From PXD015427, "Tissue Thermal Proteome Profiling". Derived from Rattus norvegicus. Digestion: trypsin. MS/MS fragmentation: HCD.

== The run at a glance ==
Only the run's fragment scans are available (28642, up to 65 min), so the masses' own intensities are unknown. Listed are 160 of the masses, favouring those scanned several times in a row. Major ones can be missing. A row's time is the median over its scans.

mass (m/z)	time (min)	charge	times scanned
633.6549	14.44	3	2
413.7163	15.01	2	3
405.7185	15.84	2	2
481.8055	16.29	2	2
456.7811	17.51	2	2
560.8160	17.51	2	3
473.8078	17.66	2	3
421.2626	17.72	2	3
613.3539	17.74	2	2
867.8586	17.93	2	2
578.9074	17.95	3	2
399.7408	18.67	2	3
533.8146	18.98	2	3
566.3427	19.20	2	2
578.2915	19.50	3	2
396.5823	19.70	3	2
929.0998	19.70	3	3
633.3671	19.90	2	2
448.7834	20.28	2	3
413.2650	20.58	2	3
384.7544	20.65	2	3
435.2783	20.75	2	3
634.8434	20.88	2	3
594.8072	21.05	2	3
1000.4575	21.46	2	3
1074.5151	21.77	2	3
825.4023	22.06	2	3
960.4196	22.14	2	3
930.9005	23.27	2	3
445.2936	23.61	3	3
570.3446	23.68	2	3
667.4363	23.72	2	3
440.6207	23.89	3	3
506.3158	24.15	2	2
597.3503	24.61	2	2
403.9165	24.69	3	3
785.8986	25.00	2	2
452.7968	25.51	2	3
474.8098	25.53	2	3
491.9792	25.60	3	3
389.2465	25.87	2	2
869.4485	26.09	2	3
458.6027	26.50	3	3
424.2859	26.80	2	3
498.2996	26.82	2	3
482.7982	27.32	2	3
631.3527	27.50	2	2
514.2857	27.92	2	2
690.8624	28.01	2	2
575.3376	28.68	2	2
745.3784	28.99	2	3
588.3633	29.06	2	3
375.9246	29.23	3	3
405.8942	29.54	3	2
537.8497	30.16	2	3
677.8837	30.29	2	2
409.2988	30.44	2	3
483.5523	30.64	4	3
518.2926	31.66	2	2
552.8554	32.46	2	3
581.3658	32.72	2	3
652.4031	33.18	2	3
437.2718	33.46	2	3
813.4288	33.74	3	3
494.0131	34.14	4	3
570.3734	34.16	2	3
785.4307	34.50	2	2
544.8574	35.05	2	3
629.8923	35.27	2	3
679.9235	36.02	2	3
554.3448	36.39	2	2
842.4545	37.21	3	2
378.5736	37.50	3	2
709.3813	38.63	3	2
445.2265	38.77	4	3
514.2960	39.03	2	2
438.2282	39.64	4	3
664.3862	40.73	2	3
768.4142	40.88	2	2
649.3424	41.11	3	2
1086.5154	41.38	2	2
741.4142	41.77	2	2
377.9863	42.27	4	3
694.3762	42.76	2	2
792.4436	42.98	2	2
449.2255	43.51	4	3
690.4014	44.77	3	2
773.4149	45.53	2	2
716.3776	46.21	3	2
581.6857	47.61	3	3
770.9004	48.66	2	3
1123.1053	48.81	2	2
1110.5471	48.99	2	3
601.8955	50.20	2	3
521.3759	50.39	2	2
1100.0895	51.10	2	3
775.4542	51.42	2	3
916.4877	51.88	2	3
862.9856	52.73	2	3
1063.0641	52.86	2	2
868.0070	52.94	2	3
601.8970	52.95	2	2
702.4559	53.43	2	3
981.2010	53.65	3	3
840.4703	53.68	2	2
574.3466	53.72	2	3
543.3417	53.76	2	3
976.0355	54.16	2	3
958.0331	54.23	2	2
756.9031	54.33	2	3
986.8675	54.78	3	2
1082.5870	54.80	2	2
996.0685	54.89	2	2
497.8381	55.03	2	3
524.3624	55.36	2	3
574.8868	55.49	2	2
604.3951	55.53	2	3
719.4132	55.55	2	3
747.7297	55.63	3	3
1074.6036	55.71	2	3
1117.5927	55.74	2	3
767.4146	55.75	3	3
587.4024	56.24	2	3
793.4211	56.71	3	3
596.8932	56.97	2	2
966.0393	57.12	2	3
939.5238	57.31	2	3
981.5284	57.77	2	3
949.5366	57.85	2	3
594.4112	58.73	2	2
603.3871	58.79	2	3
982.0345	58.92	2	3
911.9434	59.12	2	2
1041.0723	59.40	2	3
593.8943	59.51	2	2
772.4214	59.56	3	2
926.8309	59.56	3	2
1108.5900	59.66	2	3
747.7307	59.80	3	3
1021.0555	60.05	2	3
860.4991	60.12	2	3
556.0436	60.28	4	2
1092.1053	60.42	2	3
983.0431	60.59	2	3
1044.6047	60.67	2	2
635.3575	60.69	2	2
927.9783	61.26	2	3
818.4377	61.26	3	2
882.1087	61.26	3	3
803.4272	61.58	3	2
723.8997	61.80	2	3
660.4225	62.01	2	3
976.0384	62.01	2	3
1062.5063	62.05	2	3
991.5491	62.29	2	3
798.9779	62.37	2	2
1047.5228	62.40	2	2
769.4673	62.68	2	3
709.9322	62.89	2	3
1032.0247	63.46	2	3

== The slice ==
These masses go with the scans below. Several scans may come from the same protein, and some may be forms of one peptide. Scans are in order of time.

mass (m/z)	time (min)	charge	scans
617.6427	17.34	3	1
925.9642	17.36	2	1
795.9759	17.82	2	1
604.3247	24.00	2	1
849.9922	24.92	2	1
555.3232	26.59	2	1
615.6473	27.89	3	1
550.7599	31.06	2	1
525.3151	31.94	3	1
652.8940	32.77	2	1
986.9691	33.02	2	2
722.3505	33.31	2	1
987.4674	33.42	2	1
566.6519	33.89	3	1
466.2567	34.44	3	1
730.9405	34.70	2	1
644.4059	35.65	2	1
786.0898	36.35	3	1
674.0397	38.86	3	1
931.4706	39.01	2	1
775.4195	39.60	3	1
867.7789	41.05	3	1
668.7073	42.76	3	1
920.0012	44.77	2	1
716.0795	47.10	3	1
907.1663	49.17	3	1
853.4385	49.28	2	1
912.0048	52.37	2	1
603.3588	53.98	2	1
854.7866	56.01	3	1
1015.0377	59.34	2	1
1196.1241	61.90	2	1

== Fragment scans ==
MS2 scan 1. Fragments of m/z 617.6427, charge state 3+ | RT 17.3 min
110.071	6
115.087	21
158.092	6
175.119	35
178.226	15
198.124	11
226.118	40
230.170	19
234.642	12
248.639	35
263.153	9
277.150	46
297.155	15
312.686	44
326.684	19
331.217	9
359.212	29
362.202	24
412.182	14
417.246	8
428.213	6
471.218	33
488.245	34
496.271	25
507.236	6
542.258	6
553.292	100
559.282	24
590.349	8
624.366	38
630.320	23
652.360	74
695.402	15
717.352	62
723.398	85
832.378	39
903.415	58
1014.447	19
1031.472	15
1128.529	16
Assignments: 175.119 is y1 +R | 488.245 is y4 +PSE | 559.282 is y5 +A | 630.320 is y6 +A | 717.352 is y7 +S | 832.378 is y8 +D | 903.415 is y9 +A | 1031.472 is y10 +Q | 1128.529 is y11 +P | 359.212 is b1 +(tmt)-E | 496.271 is b2 +H | 248.639 is b2 2+ | 553.292 is b3 +G | 277.150 is b3 2+ | 652.360 is b4 +V | 326.684 is b4 2+ | 723.398 is b5 +A | 362.202 is b5 2+ | 158.092 is y1-NH3 | 471.218 is y4-NH3 | 542.258 is y5-NH3 | 1014.447 is y10-NH3 | 507.236 is y10-H2O 2+ | 331.217 is a1 | 624.366 is a4 | 695.402 is a5 | 198.124 is int. PQ-CO | 226.118 is int. PQ | 297.155 is int. APQ | 412.182 is int. PQAD | 110.071 is imm. H | 230.170 is whole tag
Proposed sequence: (tmt)-EHGVAPQADSAAPSER [99%]
Source protein: DnaJ homolog subfamily C member 2 (Dnajc2, Q7TQ20)

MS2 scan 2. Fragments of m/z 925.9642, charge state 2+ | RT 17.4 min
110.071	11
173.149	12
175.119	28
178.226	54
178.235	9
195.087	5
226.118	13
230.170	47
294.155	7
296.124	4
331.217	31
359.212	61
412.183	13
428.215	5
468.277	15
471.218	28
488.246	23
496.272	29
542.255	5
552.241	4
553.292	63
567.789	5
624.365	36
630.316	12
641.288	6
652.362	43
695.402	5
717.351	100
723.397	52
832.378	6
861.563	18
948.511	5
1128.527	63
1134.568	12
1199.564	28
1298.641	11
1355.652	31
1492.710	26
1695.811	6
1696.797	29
Same neutral mass as scan 1, in a different charge state and at about the same time. The peaks in common include scan 1's b4, b5, y1, y4, y6, y7, y8 and y11.
Assignments: 175.119 is y1 +R | 488.246 is y4 +PSE | 630.316 is y6 +AA | 717.351 is y7 +S | 832.378 is y8 +D | 1128.527 is y11 +PQA | 1199.564 is y12 +A | 1298.641 is y13 +V | 1355.652 is y14 +G | 1492.710 is y15 +H | 359.212 is b1 +(tmt)-E | 496.272 is b2 +H | 553.292 is b3 +G | 652.362 is b4 +V | 723.397 is b5 +A | 948.511 is b7 +PQ | 1134.568 is b9 +AD | 567.789 is b9 2+ | 471.218 is y4-NH3 | 542.255 is y5-NH3 | 331.217 is a1 | 468.277 is a2 | 624.365 is a4 | 695.402 is a5 | 195.087 is int. HG | 226.118 is int. PQ | 294.155 is int. HGV | 412.183 is int. PQAD | 110.071 is imm. H | 230.170 is whole tag
Proposed sequence: (tmt)-EHGVAPQADSAAPSER [99%]
Source protein: DnaJ homolog subfamily C member 2 (Dnajc2, Q7TQ20)

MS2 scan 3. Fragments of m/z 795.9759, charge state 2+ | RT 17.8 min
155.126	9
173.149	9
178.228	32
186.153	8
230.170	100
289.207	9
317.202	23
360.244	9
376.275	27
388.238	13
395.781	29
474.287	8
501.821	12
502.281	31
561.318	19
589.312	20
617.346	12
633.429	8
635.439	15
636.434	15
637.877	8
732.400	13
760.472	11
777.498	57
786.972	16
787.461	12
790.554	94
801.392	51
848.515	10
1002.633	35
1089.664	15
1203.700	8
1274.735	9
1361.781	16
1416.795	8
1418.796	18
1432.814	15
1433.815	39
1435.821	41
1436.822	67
Assignments: 376.275 is y1 +K(tmt) | 790.554 is y3 +GK(tmt) | 1002.633 is y5 +PD | 501.821 is y5 2+ | 1089.664 is y6 +S | 1203.700 is y7 +N | 1274.735 is y8 +A | 637.877 is y8 2+ | 317.202 is b1 +(tmt)-S | 388.238 is b2 +A | 502.281 is b3 +N | 589.312 is b4 +S | 801.392 is b6 +PD | 289.207 is a1 | 360.244 is a2 | 474.287 is a3 | 561.318 is a4 | 786.972 is precursor-H2O 2+ | 787.461 is precursor-NH3 2+ | 230.170 is whole tag
Proposed sequence: (tmt)-SANSPDGK(tmt)K(tmt) [99%]
Source protein: Elongation factor 2 (Eef2, P05197)

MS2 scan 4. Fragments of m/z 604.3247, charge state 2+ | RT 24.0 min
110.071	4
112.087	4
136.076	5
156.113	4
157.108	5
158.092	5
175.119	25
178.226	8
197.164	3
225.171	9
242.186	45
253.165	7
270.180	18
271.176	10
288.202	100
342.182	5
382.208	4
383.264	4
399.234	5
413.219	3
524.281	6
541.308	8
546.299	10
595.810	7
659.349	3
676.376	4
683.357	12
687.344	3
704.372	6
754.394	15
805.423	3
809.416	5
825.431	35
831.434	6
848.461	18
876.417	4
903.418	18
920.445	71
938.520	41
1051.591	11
Assignments: 175.119 is y1 +R | 288.202 is y2 +L | 809.416 is y7 | 399.234 is b3 +RLE | 541.308 is b5 +AA | 704.372 is b6 +Y | 805.423 is b7 +T | 920.445 is b8 +D | 157.108 is y1-H2O | 158.092 is y1-NH3 | 271.176 is y2-NH3 | 253.165 is b2-NH3 | 382.208 is b3-NH3 | 524.281 is b5-NH3 | 687.344 is b6-NH3 | 903.418 is b8-NH3 | 676.376 is a6 | 595.810 is precursor-NH3 2+ | 112.087 is imm. R-NH3 | 136.076 is imm. Y
Proposed sequence: RLEAAYTDLR [99%]
Source protein: Tubulin-specific chaperone A (Tbca, Q6PEC1)

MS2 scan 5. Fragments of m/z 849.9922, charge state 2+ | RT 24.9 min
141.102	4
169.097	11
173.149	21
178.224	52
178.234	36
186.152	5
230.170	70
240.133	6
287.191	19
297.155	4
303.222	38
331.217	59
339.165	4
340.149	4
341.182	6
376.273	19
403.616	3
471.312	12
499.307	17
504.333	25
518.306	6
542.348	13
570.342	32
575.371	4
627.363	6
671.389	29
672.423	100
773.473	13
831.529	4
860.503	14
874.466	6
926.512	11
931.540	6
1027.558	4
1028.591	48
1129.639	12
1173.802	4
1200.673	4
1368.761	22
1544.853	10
Assignments: 376.273 is y1 +K(tmt) | 504.333 is y2 +Q | 575.371 is y3 +A | 672.423 is y4 +P | 773.473 is y5 +T | 860.503 is y6 +S | 931.540 is y7 +A | 1028.591 is y8 +P | 1129.639 is y9 +T | 1200.673 is y10 +A | 1368.761 is y12 +PA | 331.217 is b1 +(tmt)-T | 499.307 is b3 +PA | 570.342 is b4 +A | 671.389 is b5 +T | 926.512 is b8 +PAS | 1027.558 is b9 +T | 303.222 is a1 | 471.312 is a3 | 542.348 is a4 | 141.102 is int. PA-CO | 169.097 is int. PA | 240.133 is int. PAA | 297.155 is int. PAQ | 341.182 is int. PAAT | 230.170 is whole tag
Proposed sequence: (tmt)-TPAATPASTPAQK(tmt) [99%]
Source protein: DNA repair protein XRCC1 (Xrcc1, Q9ESZ0)

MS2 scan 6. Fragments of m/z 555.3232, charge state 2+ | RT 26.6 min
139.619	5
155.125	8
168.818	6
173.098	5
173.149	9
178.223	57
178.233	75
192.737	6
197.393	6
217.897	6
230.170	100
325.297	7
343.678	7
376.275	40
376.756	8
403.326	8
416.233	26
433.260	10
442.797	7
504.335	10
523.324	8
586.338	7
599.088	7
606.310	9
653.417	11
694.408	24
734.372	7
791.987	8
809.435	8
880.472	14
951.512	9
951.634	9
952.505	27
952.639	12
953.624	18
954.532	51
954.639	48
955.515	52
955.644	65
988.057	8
Assignments: no assignments
Proposed sequence: unassigned

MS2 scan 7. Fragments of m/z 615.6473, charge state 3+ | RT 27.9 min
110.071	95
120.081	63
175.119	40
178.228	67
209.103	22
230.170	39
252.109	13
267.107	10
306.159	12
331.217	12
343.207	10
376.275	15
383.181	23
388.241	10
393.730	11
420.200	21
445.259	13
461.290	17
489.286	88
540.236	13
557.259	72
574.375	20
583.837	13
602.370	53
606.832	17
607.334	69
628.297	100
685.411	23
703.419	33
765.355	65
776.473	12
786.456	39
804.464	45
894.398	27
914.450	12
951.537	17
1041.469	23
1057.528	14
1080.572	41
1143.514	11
Assignments: 175.119 is y1 +R | 306.159 is y2 +M | 420.200 is y3 +N | 557.259 is y4 +H | 628.297 is y5 +A | 765.355 is y6 +H | 383.181 is y6 2+ | 894.398 is y7 +E | 1041.469 is y8 +F | 331.217 is b1 +(tmt)-T | 388.241 is b2 +G | 489.286 is b3 +T | 602.370 is b4 +I | 703.419 is b5 +T | 804.464 is b6 +T | 951.537 is b7 +F | 1080.572 is b8 +E | 540.236 is y4-NH3 | 685.411 is b5-H2O | 786.456 is b6-H2O | 461.290 is a3 | 574.375 is a4 | 776.473 is a6 | 209.103 is int. HA | 252.109 is int. HN | 267.107 is int. EH | 110.071 is imm. H | 120.081 is imm. F | 230.170 is whole tag
Proposed sequence: (tmt)-TGTITTFEHAHNMR [99%]
Source protein: Elongation factor 2 (Eef2, P05197)

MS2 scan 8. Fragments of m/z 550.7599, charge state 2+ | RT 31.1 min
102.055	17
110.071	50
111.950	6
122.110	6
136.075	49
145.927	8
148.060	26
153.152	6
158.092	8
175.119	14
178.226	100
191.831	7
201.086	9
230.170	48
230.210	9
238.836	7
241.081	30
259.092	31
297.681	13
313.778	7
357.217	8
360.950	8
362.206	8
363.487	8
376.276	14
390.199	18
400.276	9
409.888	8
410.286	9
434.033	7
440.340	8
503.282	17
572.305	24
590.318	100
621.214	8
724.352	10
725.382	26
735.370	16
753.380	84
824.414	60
Assignments: 148.060 is y1 +E | 390.199 is b1 +(tmt)-C(cam) | 503.282 is b2 +I | 590.318 is b3 +S | 753.380 is b4 +Y | 824.414 is b5 +A | 259.092 is y2-H2O | 572.305 is b3-H2O | 735.370 is b4-H2O | 362.206 is a1 | 725.382 is a4 | 201.086 is int. AE | 102.055 is imm. E | 136.075 is imm. Y | 230.170 is whole tag
Proposed sequence: (tmt)-C(cam)ISYAEE [90%]
Source protein: glycerol kinase (Gk2, Q68FP7)

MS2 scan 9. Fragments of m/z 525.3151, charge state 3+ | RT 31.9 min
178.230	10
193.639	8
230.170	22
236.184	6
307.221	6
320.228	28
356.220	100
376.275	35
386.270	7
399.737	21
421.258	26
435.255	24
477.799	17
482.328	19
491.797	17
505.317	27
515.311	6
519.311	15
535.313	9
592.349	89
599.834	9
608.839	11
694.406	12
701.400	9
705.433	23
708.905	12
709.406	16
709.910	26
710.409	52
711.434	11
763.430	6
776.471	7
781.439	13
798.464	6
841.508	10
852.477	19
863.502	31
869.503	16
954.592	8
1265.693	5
Assignments: 376.275 is y1 +K(tmt) | 505.317 is y2 +E | 592.349 is y3 +S | 705.433 is y4 +L | 776.471 is y5 +A | 863.502 is y6 +S | 386.270 is b1 +(tmt)-R | 193.639 is b1 2+ | 711.434 is b4 +LPD | 356.220 is b4 2+ | 798.464 is b5 +S | 399.737 is b5 2+ | 869.503 is b6 +A | 435.255 is b6 2+ | 491.797 is b7 2+ +L | 535.313 is b8 2+ +S | 599.834 is b9 2+ +E | 482.328 is b2-NH3 | 694.406 is b4-NH3 | 781.439 is b5-NH3 | 852.477 is b6-NH3 | 841.508 is a6 | 519.311 is precursor-H2O 3+ | 230.170 is whole tag
Proposed sequence: (tmt)-RLPDSALSEK(tmt) [99%]
Source protein: Pleckstrin homology domain containing O2 (Plekho2, D3Z9K4)

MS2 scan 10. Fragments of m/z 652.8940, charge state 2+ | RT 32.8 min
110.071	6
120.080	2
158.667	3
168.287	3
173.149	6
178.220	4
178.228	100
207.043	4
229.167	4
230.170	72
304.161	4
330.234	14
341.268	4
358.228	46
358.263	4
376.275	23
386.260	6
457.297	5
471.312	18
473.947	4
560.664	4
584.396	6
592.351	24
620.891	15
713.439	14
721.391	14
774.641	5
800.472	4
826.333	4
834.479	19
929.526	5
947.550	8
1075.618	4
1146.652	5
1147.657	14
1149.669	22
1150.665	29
Assignments: 376.275 is y1 +K(tmt) | 592.351 is y3 +SE | 721.391 is y4 +E | 834.479 is y5 +L | 358.228 is b1 +(tmt)-Q | 471.312 is b2 +I | 584.396 is b3 +L | 713.439 is b4 +E | 800.472 is b5 +S | 358.263 is y1-H2O | 330.234 is a1 | 230.170 is whole tag
Proposed sequence: (tmt)-QILESEK(tmt) [99%]
Source protein: Tubulin-specific chaperone A (Tbca, Q6PEC1)

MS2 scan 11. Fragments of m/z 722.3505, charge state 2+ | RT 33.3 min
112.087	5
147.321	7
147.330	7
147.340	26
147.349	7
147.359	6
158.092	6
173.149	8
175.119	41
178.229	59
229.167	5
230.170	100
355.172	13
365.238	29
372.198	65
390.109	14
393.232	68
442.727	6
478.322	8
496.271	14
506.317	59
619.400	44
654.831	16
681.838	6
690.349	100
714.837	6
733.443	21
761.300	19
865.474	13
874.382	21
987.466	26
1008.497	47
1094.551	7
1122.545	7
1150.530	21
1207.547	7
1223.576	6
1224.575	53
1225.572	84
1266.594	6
Assignments: 175.119 is y1 +R | 393.232 is b1 +(tmt)-Y | 506.317 is b2 +L | 619.400 is b3 +L | 733.443 is b4 +N | 1008.497 is b6 +C(cam)D | 1122.545 is b7 +N | 158.092 is y1-NH3 | 372.198 is y3-CH4SO | 761.300 is y6-CH4SO | 874.382 is y7-CH4SO | 987.466 is y8-CH4SO | 365.238 is a1 | 478.322 is a2 | 1094.551 is a7 | 690.349 is precursor-CH4SO 2+ | 390.109 is int. NC(cam)D | 112.087 is imm. R-NH3 | 230.170 is whole tag
Proposed sequence: (tmt)-YLLNC(cam)DNM(ox)R [99%]
Source protein: Presequence protease, mitochondrial (Pitrm1, A0A0G2K6D5)

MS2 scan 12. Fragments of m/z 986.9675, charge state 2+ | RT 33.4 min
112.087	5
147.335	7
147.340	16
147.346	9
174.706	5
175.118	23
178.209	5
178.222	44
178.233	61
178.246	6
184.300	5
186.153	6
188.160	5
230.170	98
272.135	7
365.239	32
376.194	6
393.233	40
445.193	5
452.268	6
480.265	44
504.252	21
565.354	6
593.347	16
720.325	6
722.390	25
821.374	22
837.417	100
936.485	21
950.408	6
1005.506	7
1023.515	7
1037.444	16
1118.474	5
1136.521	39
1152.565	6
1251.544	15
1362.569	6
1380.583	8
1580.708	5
Assignments: 175.118 is y1 +R | 376.194 is y3 +SN | 504.252 is y4 +Q | 720.325 is y6 +SE | 821.374 is y7 +T | 950.408 is y8 +E | 1037.444 is y9 +S | 1136.521 is y10 +V | 1251.544 is y11 +D | 1380.583 is y12 +E | 1580.708 is y14 +SL | 393.233 is b1 +(tmt)-Y | 480.265 is b2 +S | 593.347 is b3 +L | 722.390 is b4 +E | 837.417 is b5 +D | 936.485 is b6 +V | 1023.515 is b7 +S | 1152.565 is b8 +E | 272.135 is y2-NH3 | 1362.569 is y12-H2O | 1005.506 is b7-H2O | 365.239 is a1 | 452.268 is a2 | 565.354 is a3 | 445.193 is int. SLED | 112.087 is imm. R-NH3 | 230.170 is whole tag
Proposed sequence: (tmt)-YSLEDVSETSEQSNR [99%]
Source protein: U5 small nuclear ribonucleoprotein TSSC4 (Tssc4, Q5XIB1)

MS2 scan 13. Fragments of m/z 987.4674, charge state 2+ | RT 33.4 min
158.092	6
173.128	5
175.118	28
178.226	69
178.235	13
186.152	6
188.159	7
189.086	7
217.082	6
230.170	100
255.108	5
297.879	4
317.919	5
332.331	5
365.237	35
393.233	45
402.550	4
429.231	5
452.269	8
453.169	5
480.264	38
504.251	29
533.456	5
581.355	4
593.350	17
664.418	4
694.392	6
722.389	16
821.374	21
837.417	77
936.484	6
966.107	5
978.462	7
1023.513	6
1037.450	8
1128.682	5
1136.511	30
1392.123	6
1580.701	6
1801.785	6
Assignments: 175.118 is y1 +R | 504.251 is y4 +QSN | 821.374 is y7 +TSE | 1037.450 is y9 +SE | 1136.511 is y10 +V | 1580.701 is y14 | 393.233 is b1 +(tmt)-Y | 480.264 is b2 +S | 593.350 is b3 +L | 722.389 is b4 +E | 837.417 is b5 +D | 936.484 is b6 +V | 1023.513 is b7 +S | 158.092 is y1-NH3 | 365.237 is a1 | 452.269 is a2 | 694.392 is a4 | 189.086 is int. TS | 217.082 is int. SE | 230.170 is whole tag
Proposed sequence: (tmt)-YSLEDVSETSEQSNR picked at isotope +1 [99%]
Source protein: U5 small nuclear ribonucleoprotein TSSC4 (Tssc4, Q5XIB1)

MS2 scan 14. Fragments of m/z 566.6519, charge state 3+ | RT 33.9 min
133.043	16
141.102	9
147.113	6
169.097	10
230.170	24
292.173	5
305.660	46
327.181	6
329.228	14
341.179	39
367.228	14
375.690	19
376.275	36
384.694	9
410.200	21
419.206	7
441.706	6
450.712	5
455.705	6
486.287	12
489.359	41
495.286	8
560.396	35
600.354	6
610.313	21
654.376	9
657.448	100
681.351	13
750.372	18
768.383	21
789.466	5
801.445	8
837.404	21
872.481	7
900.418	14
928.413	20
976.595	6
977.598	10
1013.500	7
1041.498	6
Assignments: 376.275 is y1 +K(tmt) | 489.359 is y2 +L | 560.396 is y3 +A | 657.448 is y4 +P | 329.228 is y4 2+ | 367.228 is b1 +(tmt)-H | 495.286 is b2 +Q | 610.313 is b3 +D | 305.660 is b3 2+ | 681.351 is b4 +A | 341.179 is b4 2+ | 768.383 is b5 +S | 384.694 is b5 2+ | 928.413 is b6 +C(cam) | 1041.498 is b7 +L | 750.372 is b5-H2O | 375.690 is b5-H2O 2+ | 455.705 is b6-H2O 2+ | 900.418 is a6 | 1013.500 is a7 | 141.102 is int. PA-CO | 169.097 is int. PA | 133.043 is imm. C(cam) | 230.170 is whole tag
Proposed sequence: (tmt)-HQDASC(cam)LPALK(tmt) [99%]
Source protein: Presequence protease, mitochondrial (Pitrm1, A0A0G2K6D5)

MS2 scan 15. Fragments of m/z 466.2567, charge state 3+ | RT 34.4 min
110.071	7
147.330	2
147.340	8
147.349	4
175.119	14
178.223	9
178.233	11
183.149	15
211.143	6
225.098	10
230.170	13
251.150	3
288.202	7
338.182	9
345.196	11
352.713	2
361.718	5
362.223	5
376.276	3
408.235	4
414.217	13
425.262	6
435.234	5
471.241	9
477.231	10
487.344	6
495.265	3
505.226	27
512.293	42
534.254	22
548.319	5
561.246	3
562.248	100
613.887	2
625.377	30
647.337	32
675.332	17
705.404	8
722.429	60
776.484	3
Assignments: 175.119 is y1 +R | 288.202 is y2 +L | 425.262 is y3 +H | 512.293 is y4 +S | 625.377 is y5 +L | 722.429 is y6 +P | 361.718 is y6 2+ | 345.196 is b1 +(tmt)-D | 505.226 is b2 +C(cam) | 562.248 is b3 +G | 675.332 is b4 +I | 408.235 is y3-NH3 | 495.265 is y4-NH3 | 705.404 is y6-NH3 | 352.713 is y6-H2O 2+ | 477.231 is a2 | 534.254 is a3 | 647.337 is a4 | 183.149 is int. IP-CO | 211.143 is int. IP | 225.098 is int. SH | 251.150 is int. HL | 338.182 is int. LSH | 435.234 is int. PLSH | 548.319 is int. PLSHL | 110.071 is imm. H | 230.170 is whole tag
Proposed sequence: (tmt)-DC(cam)GIPLSHLR [99%]
Source protein: glycerol kinase (Gk2, Q68FP7)

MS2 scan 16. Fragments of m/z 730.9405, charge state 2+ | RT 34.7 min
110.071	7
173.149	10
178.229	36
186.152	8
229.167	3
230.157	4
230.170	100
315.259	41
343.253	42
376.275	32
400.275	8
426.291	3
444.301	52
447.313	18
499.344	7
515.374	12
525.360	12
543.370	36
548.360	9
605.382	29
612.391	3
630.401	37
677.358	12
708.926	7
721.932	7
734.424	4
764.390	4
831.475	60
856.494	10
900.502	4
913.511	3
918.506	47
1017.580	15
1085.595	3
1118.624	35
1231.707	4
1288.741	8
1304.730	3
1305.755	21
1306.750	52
Assignments: 376.275 is y1 +K(tmt) | 447.313 is y2 +A | 548.360 is y3 +T | 605.382 is y4 +G | 734.424 is y5 +E | 831.475 is y6 +P | 918.506 is y7 +S | 1017.580 is y8 +V | 1118.624 is y9 +T | 343.253 is b1 +(tmt)-I | 444.301 is b2 +T | 543.370 is b3 +V | 630.401 is b4 +S | 856.494 is b6 +PE | 913.511 is b7 +G | 1085.595 is b9 +TA | 900.502 is y7-H2O | 426.291 is b2-H2O | 525.360 is b3-H2O | 612.391 is b4-H2O | 315.259 is a1 | 515.374 is a3 | 721.932 is precursor-H2O 2+ | 230.170 is whole tag
Proposed sequence: (tmt)-ITVSPEGTAK(tmt) [99%]
Source protein: Cilia and flagella associated protein 70 (Cfap70, D4A513)

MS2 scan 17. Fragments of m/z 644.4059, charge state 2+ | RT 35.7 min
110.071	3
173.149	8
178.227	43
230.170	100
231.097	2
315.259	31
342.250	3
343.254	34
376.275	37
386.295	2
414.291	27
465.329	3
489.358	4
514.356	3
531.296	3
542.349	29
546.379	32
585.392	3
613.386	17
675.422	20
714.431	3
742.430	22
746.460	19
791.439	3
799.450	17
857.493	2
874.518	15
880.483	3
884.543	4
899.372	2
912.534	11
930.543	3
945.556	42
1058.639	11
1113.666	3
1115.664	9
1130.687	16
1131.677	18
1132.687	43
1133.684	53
Assignments: 376.275 is y1 +K(tmt) | 489.358 is y2 +L | 546.379 is y3 +G | 675.422 is y4 +E | 746.460 is y5 +A | 874.518 is y6 +Q | 945.556 is y7 +A | 343.254 is b1 +(tmt)-I | 414.291 is b2 +A | 542.349 is b3 +Q | 613.386 is b4 +A | 742.430 is b5 +E | 799.450 is b6 +G | 912.534 is b7 +L | 857.493 is y6-NH3 | 315.259 is a1 | 386.295 is a2 | 514.356 is a3 | 585.392 is a4 | 714.431 is a5 | 884.543 is a7 | 230.170 is whole tag
Proposed sequence: (tmt)-IAQAEGLK(tmt) [99%]
Source protein: Histidine triad nucleotide binding protein 2 (Hint2, D4AB01)

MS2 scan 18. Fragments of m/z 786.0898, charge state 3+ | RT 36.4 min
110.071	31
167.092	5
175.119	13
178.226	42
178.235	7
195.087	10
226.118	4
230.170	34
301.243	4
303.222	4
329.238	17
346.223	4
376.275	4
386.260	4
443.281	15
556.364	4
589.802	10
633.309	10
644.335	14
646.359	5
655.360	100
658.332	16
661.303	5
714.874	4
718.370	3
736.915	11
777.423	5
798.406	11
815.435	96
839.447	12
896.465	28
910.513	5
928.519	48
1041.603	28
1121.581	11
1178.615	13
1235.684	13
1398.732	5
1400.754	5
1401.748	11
Assignments: 175.119 is y1 +R | 815.435 is y7 | 928.519 is y8 +L | 1041.603 is y9 +L | 1235.684 is y11 +GH | 329.238 is b1 +(tmt)-V | 386.260 is b2 +G | 443.281 is b3 +G | 655.360 is b5 +PD | 839.447 is b7 +PS | 896.465 is b8 +G | 1121.581 is b10 +PQ | 658.332 is b12 2+ +GH | 714.874 is b13 2+ +L | 798.406 is y7-NH3 | 910.513 is y8-H2O | 301.243 is a1 | 167.092 is int. GH-CO | 195.087 is int. GH | 226.118 is int. PQ | 110.071 is imm. H | 230.170 is whole tag
Proposed sequence: (tmt)-VGGPDPSGPQGHLLPSSQQLR [99%]
Source protein: Testis-specific actin-related protein 3 (Actl11, Q4VSW4)

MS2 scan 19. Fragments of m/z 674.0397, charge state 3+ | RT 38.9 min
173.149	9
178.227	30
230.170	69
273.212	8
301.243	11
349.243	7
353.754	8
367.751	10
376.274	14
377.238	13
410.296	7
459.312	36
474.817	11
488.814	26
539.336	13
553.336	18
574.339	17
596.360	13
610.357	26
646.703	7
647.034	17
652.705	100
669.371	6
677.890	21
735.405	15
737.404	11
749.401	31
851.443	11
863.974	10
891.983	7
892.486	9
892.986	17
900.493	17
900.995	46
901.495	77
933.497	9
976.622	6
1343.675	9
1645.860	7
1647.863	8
Assignments: 376.274 is y1 +K(tmt) | 377.238 is b1 +(tmt)-F | 367.751 is b2 2+ +K(tmt) | 976.622 is b4 +LE | 488.814 is b4 2+ | 553.336 is b5 2+ +E | 610.357 is b6 2+ +N | 749.401 is b8 2+ +YD | 459.312 is y2-CH4SO | 574.339 is y3-CH4SO | 737.404 is y4-CH4SO | 851.443 is y5-CH4SO | 349.243 is a1 | 652.705 is precursor-CH4SO 3+ | 230.170 is whole tag
Proposed sequence: (tmt)-FK(tmt)LEENYDM(ox)K(tmt) [99%]
Source protein: Serpin B6 (Serpinb6a, A0ABK0LM84)

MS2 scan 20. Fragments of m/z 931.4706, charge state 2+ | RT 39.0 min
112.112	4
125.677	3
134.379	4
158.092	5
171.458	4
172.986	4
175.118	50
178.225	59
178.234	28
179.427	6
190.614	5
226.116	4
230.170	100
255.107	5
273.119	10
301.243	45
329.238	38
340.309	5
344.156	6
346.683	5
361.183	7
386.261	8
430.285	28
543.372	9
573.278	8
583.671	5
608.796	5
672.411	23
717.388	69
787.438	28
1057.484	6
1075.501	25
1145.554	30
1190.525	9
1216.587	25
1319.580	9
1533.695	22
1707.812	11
Assignments: 175.118 is y1 +R | 361.183 is y3 +AD | 717.388 is y7 | 1075.501 is y10 +END | 1190.525 is y11 +D | 1319.580 is y12 +E | 1533.695 is y14 +TL | 329.238 is b1 +(tmt)-V | 430.285 is b2 +T | 543.372 is b3 +L | 672.411 is b4 +E | 787.438 is b5 +D | 1145.554 is b8 +END | 1216.587 is b9 +A | 158.092 is y1-NH3 | 273.119 is y2-NH3 | 344.156 is y3-NH3 | 1057.484 is y10-H2O | 301.243 is a1 | 230.170 is whole tag
Proposed sequence: (tmt)-VTLEDENDALATADR [99%]
Source protein: Protein MENT (Ment, Q5XI62)

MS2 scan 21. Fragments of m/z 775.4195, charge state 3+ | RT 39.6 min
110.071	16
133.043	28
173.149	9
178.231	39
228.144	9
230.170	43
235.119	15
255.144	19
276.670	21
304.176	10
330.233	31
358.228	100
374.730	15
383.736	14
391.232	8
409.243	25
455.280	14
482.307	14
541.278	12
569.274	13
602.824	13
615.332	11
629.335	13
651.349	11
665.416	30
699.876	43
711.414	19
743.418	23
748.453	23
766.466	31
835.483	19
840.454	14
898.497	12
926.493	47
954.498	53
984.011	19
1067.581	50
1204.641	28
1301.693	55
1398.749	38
Assignments: 482.307 is y4 | 711.414 is y6 +QT | 840.454 is y7 +E | 954.498 is y8 +N | 1067.581 is y9 +L | 1204.641 is y10 +H | 602.824 is y10 2+ | 1301.693 is y11 +P | 651.349 is y11 2+ | 1398.749 is y12 +P | 699.876 is y12 2+ | 984.011 is y17 2+ | 358.228 is b1 +(tmt)-Q | 455.280 is b2 +P | 665.416 is b4 +PL | 766.466 is b5 +T | 926.493 is b6 +C(cam) | 629.335 is b9 2+ +PPH | 255.144 is y2-NH3 | 748.453 is b5-H2O | 330.233 is a1 | 898.497 is a6 | 235.119 is int. PH | 409.243 is int. PPLT | 569.274 is int. PPLTC(cam) | 110.071 is imm. H | 133.043 is imm. C(cam) | 230.170 is whole tag
Proposed sequence: (tmt)-QPPLTC(cam)PPHLNEQTPLPR [99%]
Source protein: Testis-specific actin-related protein 3 (Actl11, Q4VSW4)

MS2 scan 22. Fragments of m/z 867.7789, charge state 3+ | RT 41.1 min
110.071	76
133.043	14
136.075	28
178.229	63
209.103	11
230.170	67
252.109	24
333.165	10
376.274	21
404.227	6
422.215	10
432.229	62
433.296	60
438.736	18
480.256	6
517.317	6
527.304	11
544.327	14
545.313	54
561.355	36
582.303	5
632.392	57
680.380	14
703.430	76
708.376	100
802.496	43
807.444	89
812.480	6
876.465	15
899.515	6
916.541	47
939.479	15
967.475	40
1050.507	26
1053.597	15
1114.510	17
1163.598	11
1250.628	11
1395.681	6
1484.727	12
Assignments: 376.274 is y1 +K(tmt) | 433.296 is y2 +G | 561.355 is y3 +Q | 632.392 is y4 +A | 703.430 is y5 +A | 802.496 is y6 +V | 916.541 is y7 +N | 1053.597 is y8 +H | 527.304 is y8 2+ | 432.229 is b2 +(tmt)-SD | 545.313 is b3 +I | 708.376 is b4 +Y | 807.444 is b5 +V | 967.475 is b6 +C(cam) | 1114.510 is b7 +M(ox) | 544.327 is y3-NH3 | 899.515 is y7-NH3 | 1050.507 is b7-CH4SO | 1163.598 is b8-CH4SO | 1250.628 is b9-CH4SO | 1484.727 is b11-CH4SO | 517.317 is a3 | 680.380 is a4 | 939.479 is a6 | 209.103 is int. AH | 252.109 is int. HN | 422.215 is int. AHNV | 110.071 is imm. H | 133.043 is imm. C(cam) | 136.075 is imm. Y | 230.170 is whole tag
Proposed sequence: (tmt)-SDIYVC(cam)M(ox)ISYAHNVAAQGK(tmt) [99%]
Source protein: Rab GDP dissociation inhibitor alpha (Gdi1, P50398)

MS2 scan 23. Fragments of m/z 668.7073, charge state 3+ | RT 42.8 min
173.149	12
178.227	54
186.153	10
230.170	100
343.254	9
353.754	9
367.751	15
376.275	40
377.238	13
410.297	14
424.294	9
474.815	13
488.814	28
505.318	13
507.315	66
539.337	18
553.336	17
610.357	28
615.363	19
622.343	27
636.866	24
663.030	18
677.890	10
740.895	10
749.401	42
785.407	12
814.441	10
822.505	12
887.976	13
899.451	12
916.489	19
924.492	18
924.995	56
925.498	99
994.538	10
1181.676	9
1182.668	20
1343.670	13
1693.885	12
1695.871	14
Compared with scan 19, the neutral mass is about 16.00 Da lighter. Shared peaks include that scan's b1, b2 2+, b4 2+, b5 2+, b6 2+, b8 2+ and y1.
Assignments: 376.275 is y1 +K(tmt) | 507.315 is y2 +M | 622.343 is y3 +D | 785.407 is y4 +Y | 899.451 is y5 +N | 814.441 is y9 2+ | 377.238 is b1 +(tmt)-F | 367.751 is b2 2+ +K(tmt) | 424.294 is b3 2+ +L | 488.814 is b4 2+ +E | 553.336 is b5 2+ +E | 610.357 is b6 2+ +N | 749.401 is b8 2+ +YD | 740.895 is b8-NH3 2+ | 663.030 is precursor-NH3 3+ | 230.170 is whole tag
Proposed sequence: (tmt)-FK(tmt)LEENYDMK(tmt) [99%]
Source protein: Serpin B6 (Serpinb6a, A0ABK0LM84)

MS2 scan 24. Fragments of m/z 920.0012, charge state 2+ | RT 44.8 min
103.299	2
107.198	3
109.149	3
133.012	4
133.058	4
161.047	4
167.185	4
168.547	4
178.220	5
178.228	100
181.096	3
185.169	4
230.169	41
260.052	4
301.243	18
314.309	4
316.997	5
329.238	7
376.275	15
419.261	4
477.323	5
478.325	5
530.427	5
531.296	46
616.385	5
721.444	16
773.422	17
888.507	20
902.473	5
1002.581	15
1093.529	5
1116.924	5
Assignments: 376.275 is y1 +K(tmt) | 477.323 is y2 +T | 721.444 is y4 +PF | 329.238 is b1 +(tmt)-V | 531.296 is b3 +SD | 773.422 is b5 +IE | 1002.581 is y7-CH4SO | 301.243 is a1 | 230.169 is whole tag
Proposed sequence: (tmt)-VSDIEPTM(ox)PFTK(tmt) [99%]
Source protein: Presequence protease, mitochondrial (Pitrm1, A0A0G2K6D5)

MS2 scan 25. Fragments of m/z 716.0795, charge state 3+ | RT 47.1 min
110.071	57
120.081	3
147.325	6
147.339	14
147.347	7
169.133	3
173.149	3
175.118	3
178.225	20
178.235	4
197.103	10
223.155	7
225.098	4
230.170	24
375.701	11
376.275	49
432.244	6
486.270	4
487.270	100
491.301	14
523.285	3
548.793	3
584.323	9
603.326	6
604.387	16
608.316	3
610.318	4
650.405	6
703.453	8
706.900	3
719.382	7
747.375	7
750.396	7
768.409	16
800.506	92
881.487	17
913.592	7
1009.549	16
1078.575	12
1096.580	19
Assignments: 376.275 is y1 +K(tmt) | 491.301 is y2 +D | 604.387 is y3 +L | 703.453 is y4 +V | 800.506 is y5 +P | 913.592 is y6 +I | 487.270 is b3 +(tmt)-AAD | 584.323 is b4 +P | 768.409 is b6 +PS | 881.487 is b7 +L | 1009.549 is b8 +Q | 1096.580 is b9 +S | 750.396 is b6-H2O | 1078.575 is b9-H2O | 608.316 is b10-H2O 2+ | 197.103 is int. SH-CO | 225.098 is int. SH | 523.285 is int. PPSLQ | 610.318 is int. PPSLQS | 110.071 is imm. H | 230.170 is whole tag
Proposed sequence: (tmt)-AADPPSLQSHIPVLDK(tmt) [99%]
Source protein: Dystonin (Dst, A0A8I5ZQD4)

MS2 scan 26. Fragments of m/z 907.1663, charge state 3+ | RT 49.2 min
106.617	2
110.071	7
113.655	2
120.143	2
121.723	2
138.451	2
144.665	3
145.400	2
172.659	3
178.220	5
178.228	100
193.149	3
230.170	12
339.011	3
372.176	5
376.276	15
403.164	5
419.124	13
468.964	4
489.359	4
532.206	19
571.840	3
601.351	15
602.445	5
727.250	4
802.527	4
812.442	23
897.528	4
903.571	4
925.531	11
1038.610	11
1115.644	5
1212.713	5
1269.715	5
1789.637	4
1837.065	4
Assignments: 376.276 is y1 +K(tmt) | 489.359 is y2 +I | 602.445 is y3 +L | 802.527 is y5 +AE | 903.571 is y6 +T | 1115.644 is y8 +PD | 1212.713 is y9 +P | 1269.715 is y10 +G | 601.351 is b4 | 812.442 is b6 +PN | 925.531 is b7 +L | 1038.610 is b8 +L | 110.071 is imm. H | 230.170 is whole tag
Proposed sequence: (tmt)-GNLSPNLLM(ox)HQGPPDTAELIK(tmt) [99%]
Source protein: Alpha-ketoglutarate dehydrogenase subunit 4 (Kgd4, A0A8I6GIV1)

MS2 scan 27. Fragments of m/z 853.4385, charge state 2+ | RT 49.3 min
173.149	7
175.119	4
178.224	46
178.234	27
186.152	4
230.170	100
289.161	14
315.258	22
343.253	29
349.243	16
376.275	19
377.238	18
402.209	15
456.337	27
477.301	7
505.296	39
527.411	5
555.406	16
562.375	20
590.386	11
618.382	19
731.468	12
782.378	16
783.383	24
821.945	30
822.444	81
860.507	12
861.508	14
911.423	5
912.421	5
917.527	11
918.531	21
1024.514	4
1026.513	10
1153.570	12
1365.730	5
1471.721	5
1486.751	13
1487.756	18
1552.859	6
Assignments: 175.119 is y1 +R | 377.238 is b1 +(tmt)-F | 505.296 is b2 +Q | 618.382 is b3 +L | 731.468 is b4 +L | 860.507 is b5 +E | 917.527 is b6 +G | 402.209 is y4-CH4SO | 782.378 is y8-CH4SO | 911.423 is y9-CH4SO | 349.243 is a1 | 477.301 is a2 | 590.386 is a3 | 230.170 is whole tag | 912.421 is y9-CH4SO iso1
Proposed sequence: (tmt)-FQLLEGPPESM(ox)GR [75%] or another sequence or form [25%]
Source protein: Rab GDP dissociation inhibitor alpha (Gdi1, P50398), if the peptide is right

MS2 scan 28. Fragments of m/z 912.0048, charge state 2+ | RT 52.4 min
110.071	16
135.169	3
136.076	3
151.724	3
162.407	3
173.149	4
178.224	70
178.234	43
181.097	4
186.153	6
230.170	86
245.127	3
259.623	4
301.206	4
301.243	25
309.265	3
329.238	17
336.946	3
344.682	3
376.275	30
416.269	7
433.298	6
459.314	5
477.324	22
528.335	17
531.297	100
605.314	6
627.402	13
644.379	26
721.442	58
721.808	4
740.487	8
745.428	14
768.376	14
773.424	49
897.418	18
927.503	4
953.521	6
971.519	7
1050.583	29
Relative to scan 24, the neutral mass is about 15.99 Da lighter. Shared peaks include scan 24's b1, b3, b5, y1, y2 and y4.
Assignments: 376.275 is y1 +K(tmt) | 477.324 is y2 +T | 721.442 is y4 +PF | 1050.583 is y7 +PTM | 329.238 is b1 +(tmt)-V | 416.269 is b2 +S | 531.297 is b3 +D | 644.379 is b4 +I | 773.424 is b5 +E | 971.519 is b7 +PT | 459.314 is y2-H2O | 301.243 is a1 | 745.428 is a5 | 245.127 is int. PF | 230.170 is whole tag
Proposed sequence: (tmt)-VSDIEPTMPFTK(tmt) [99%]
Source protein: Presequence protease, mitochondrial (Pitrm1, A0A0G2K6D5)

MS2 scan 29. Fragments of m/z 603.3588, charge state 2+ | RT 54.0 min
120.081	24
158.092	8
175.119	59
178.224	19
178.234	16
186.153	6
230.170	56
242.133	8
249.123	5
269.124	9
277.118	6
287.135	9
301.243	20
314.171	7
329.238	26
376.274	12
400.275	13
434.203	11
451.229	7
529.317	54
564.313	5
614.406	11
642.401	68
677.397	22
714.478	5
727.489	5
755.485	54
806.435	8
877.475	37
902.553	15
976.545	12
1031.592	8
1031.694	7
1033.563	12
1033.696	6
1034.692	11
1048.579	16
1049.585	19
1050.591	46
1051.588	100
Assignments: 175.119 is y1 +R | 451.229 is y3 +FE | 564.313 is y4 +L | 677.397 is y5 +I | 806.435 is y6 +E | 877.475 is y7 +A | 329.238 is b1 +(tmt)-V | 400.275 is b2 +A | 529.317 is b3 +E | 642.401 is b4 +I | 755.485 is b5 +L | 902.553 is b6 +F | 1031.592 is b7 +E | 158.092 is y1-NH3 | 287.135 is y2-NH3 | 434.203 is y3-NH3 | 301.243 is a1 | 614.406 is a4 | 727.489 is a5 | 249.123 is int. FE-CO | 277.118 is int. FE | 314.171 is int. AEI | 120.081 is imm. F | 230.170 is whole tag
Proposed sequence: (tmt)-VAEILFER [99%]
Source protein: Testis-specific actin-related protein 3 (Actl11, Q4VSW4)

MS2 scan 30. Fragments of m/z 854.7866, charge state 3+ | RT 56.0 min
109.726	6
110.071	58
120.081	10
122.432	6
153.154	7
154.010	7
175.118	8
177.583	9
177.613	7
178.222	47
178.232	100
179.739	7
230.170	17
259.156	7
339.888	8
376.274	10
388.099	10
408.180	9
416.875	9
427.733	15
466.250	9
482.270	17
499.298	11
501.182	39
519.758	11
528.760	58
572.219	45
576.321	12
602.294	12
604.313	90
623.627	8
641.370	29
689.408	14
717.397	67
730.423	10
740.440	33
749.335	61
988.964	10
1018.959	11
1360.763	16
Assignments: no assignments
Proposed sequence: not identified

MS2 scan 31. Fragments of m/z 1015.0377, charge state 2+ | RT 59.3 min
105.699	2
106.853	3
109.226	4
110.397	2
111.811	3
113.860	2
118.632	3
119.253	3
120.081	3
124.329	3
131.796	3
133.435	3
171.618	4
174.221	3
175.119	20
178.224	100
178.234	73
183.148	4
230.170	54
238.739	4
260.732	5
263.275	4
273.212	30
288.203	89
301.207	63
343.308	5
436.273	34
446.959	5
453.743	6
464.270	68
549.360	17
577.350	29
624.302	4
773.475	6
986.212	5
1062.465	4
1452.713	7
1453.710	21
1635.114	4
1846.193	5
Assignments: 175.119 is y1 +R | 288.203 is y2 +L | 1452.713 is y13 | 301.207 is b1 +(tmt)-A | 464.270 is b2 +Y | 577.350 is b3 +L | 773.475 is b5 +PV | 273.212 is a1 | 436.273 is a2 | 549.360 is a3 | 120.081 is imm. F | 230.170 is whole tag
Proposed sequence: (tmt)-AYLPVNESFGFTADLR [60%] or another sequence or form [40%]
Source protein: Elongation factor 2 (Eef2, P05197), if the peptide is right

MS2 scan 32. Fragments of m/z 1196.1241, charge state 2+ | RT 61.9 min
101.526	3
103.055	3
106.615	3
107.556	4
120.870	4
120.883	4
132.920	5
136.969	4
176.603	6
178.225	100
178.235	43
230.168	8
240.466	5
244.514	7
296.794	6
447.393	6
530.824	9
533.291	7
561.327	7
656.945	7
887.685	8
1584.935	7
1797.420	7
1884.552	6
Assignments: no assignments
Proposed sequence: unidentified

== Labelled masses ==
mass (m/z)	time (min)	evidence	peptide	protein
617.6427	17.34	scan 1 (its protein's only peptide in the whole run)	(tmt)-EHGVAPQADSAAPSER	Dnajc2 (rests on one peptide)
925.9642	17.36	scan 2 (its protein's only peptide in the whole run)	(tmt)-EHGVAPQADSAAPSER	Dnajc2 (rests on one peptide)
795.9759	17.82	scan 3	(tmt)-SANSPDGK(tmt)K(tmt)	Eef2
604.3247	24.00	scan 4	RLEAAYTDLR	Tbca
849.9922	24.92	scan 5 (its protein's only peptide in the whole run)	(tmt)-TPAATPASTPAQK(tmt)	Xrcc1 (rests on one peptide)
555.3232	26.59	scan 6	unknown	-
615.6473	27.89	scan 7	(tmt)-TGTITTFEHAHNMR	Eef2
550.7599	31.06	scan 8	(tmt)-C(cam)ISYAEE	Gk2
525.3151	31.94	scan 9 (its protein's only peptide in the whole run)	(tmt)-RLPDSALSEK(tmt)	Plekho2 (rests on one peptide)
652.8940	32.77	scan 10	(tmt)-QILESEK(tmt)	Tbca
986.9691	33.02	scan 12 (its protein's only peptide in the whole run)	(tmt)-YSLEDVSETSEQSNR	Tssc4 (rests on one peptide)
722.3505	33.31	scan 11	(tmt)-YLLNC(cam)DNM(ox)R	Pitrm1
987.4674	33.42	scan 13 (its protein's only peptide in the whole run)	(tmt)-YSLEDVSETSEQSNR picked at isotope +1	Tssc4 (rests on one peptide)
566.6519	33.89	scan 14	(tmt)-HQDASC(cam)LPALK(tmt)	Pitrm1
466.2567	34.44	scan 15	(tmt)-DC(cam)GIPLSHLR	Gk2
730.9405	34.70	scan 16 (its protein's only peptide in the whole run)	(tmt)-ITVSPEGTAK(tmt)	Cfap70 (rests on one peptide)
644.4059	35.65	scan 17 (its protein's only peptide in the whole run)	(tmt)-IAQAEGLK(tmt)	Hint2 (rests on one peptide)
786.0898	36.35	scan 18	(tmt)-VGGPDPSGPQGHLLPSSQQLR	Actl11
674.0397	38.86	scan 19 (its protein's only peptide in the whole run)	(tmt)-FK(tmt)LEENYDM(ox)K(tmt)	Serpinb6a (rests on one peptide)
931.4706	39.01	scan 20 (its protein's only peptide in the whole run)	(tmt)-VTLEDENDALATADR	Ment (rests on one peptide)
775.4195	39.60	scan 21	(tmt)-QPPLTC(cam)PPHLNEQTPLPR	Actl11
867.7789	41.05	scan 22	(tmt)-SDIYVC(cam)M(ox)ISYAHNVAAQGK(tmt)	Gdi1
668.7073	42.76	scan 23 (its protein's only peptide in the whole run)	(tmt)-FK(tmt)LEENYDMK(tmt)	Serpinb6a (rests on one peptide)
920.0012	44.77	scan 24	(tmt)-VSDIEPTM(ox)PFTK(tmt)	Pitrm1
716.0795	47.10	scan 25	(tmt)-AADPPSLQSHIPVLDK(tmt)	Dst
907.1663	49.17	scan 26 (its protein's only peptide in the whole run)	(tmt)-GNLSPNLLM(ox)HQGPPDTAELIK(tmt)	Kgd4 (rests on one peptide)
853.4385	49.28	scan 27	(tmt)-FQLLEGPPESM(ox)GR (uncertain)	Gdi1, if the peptide is right
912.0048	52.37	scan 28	(tmt)-VSDIEPTMPFTK(tmt)	Pitrm1
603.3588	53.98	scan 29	(tmt)-VAEILFER	Actl11
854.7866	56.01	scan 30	unknown	-
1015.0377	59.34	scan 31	(tmt)-AYLPVNESFGFTADLR (uncertain)	Eef2, if the peptide is right
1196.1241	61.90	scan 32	unknown	-

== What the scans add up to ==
- Scans 3 and 7: 2 peptides of Elongation factor 2 (Eef2, P05197). These scans cover residues 276-284 and 482-495 of its 858 residues. Scan 31 may belong here too.
- Scans 4 and 10: 2 peptides of Tubulin-specific chaperone A (Tbca, Q6PEC1). These scans cover residues 70-86 of its 108 residues.
- Scans 8 and 15: 2 peptides of glycerol kinase (Gk2, Q68FP7). These scans cover residues 414-423 and 548-554 of its 554 residues.
- Scans 11, 14, 24 and 28: 3 peptides of Presequence protease, mitochondrial (Pitrm1, A0A0G2K6D5). These scans cover residues 550-572 and 770-778 of its 1035 residues.
- Scans 18, 21 and 29: 3 peptides of Testis-specific actin-related protein 3 (Actl11, Q4VSW4). These scans cover residues 7-27, 681-698 and 973-980 of its 1218 residues.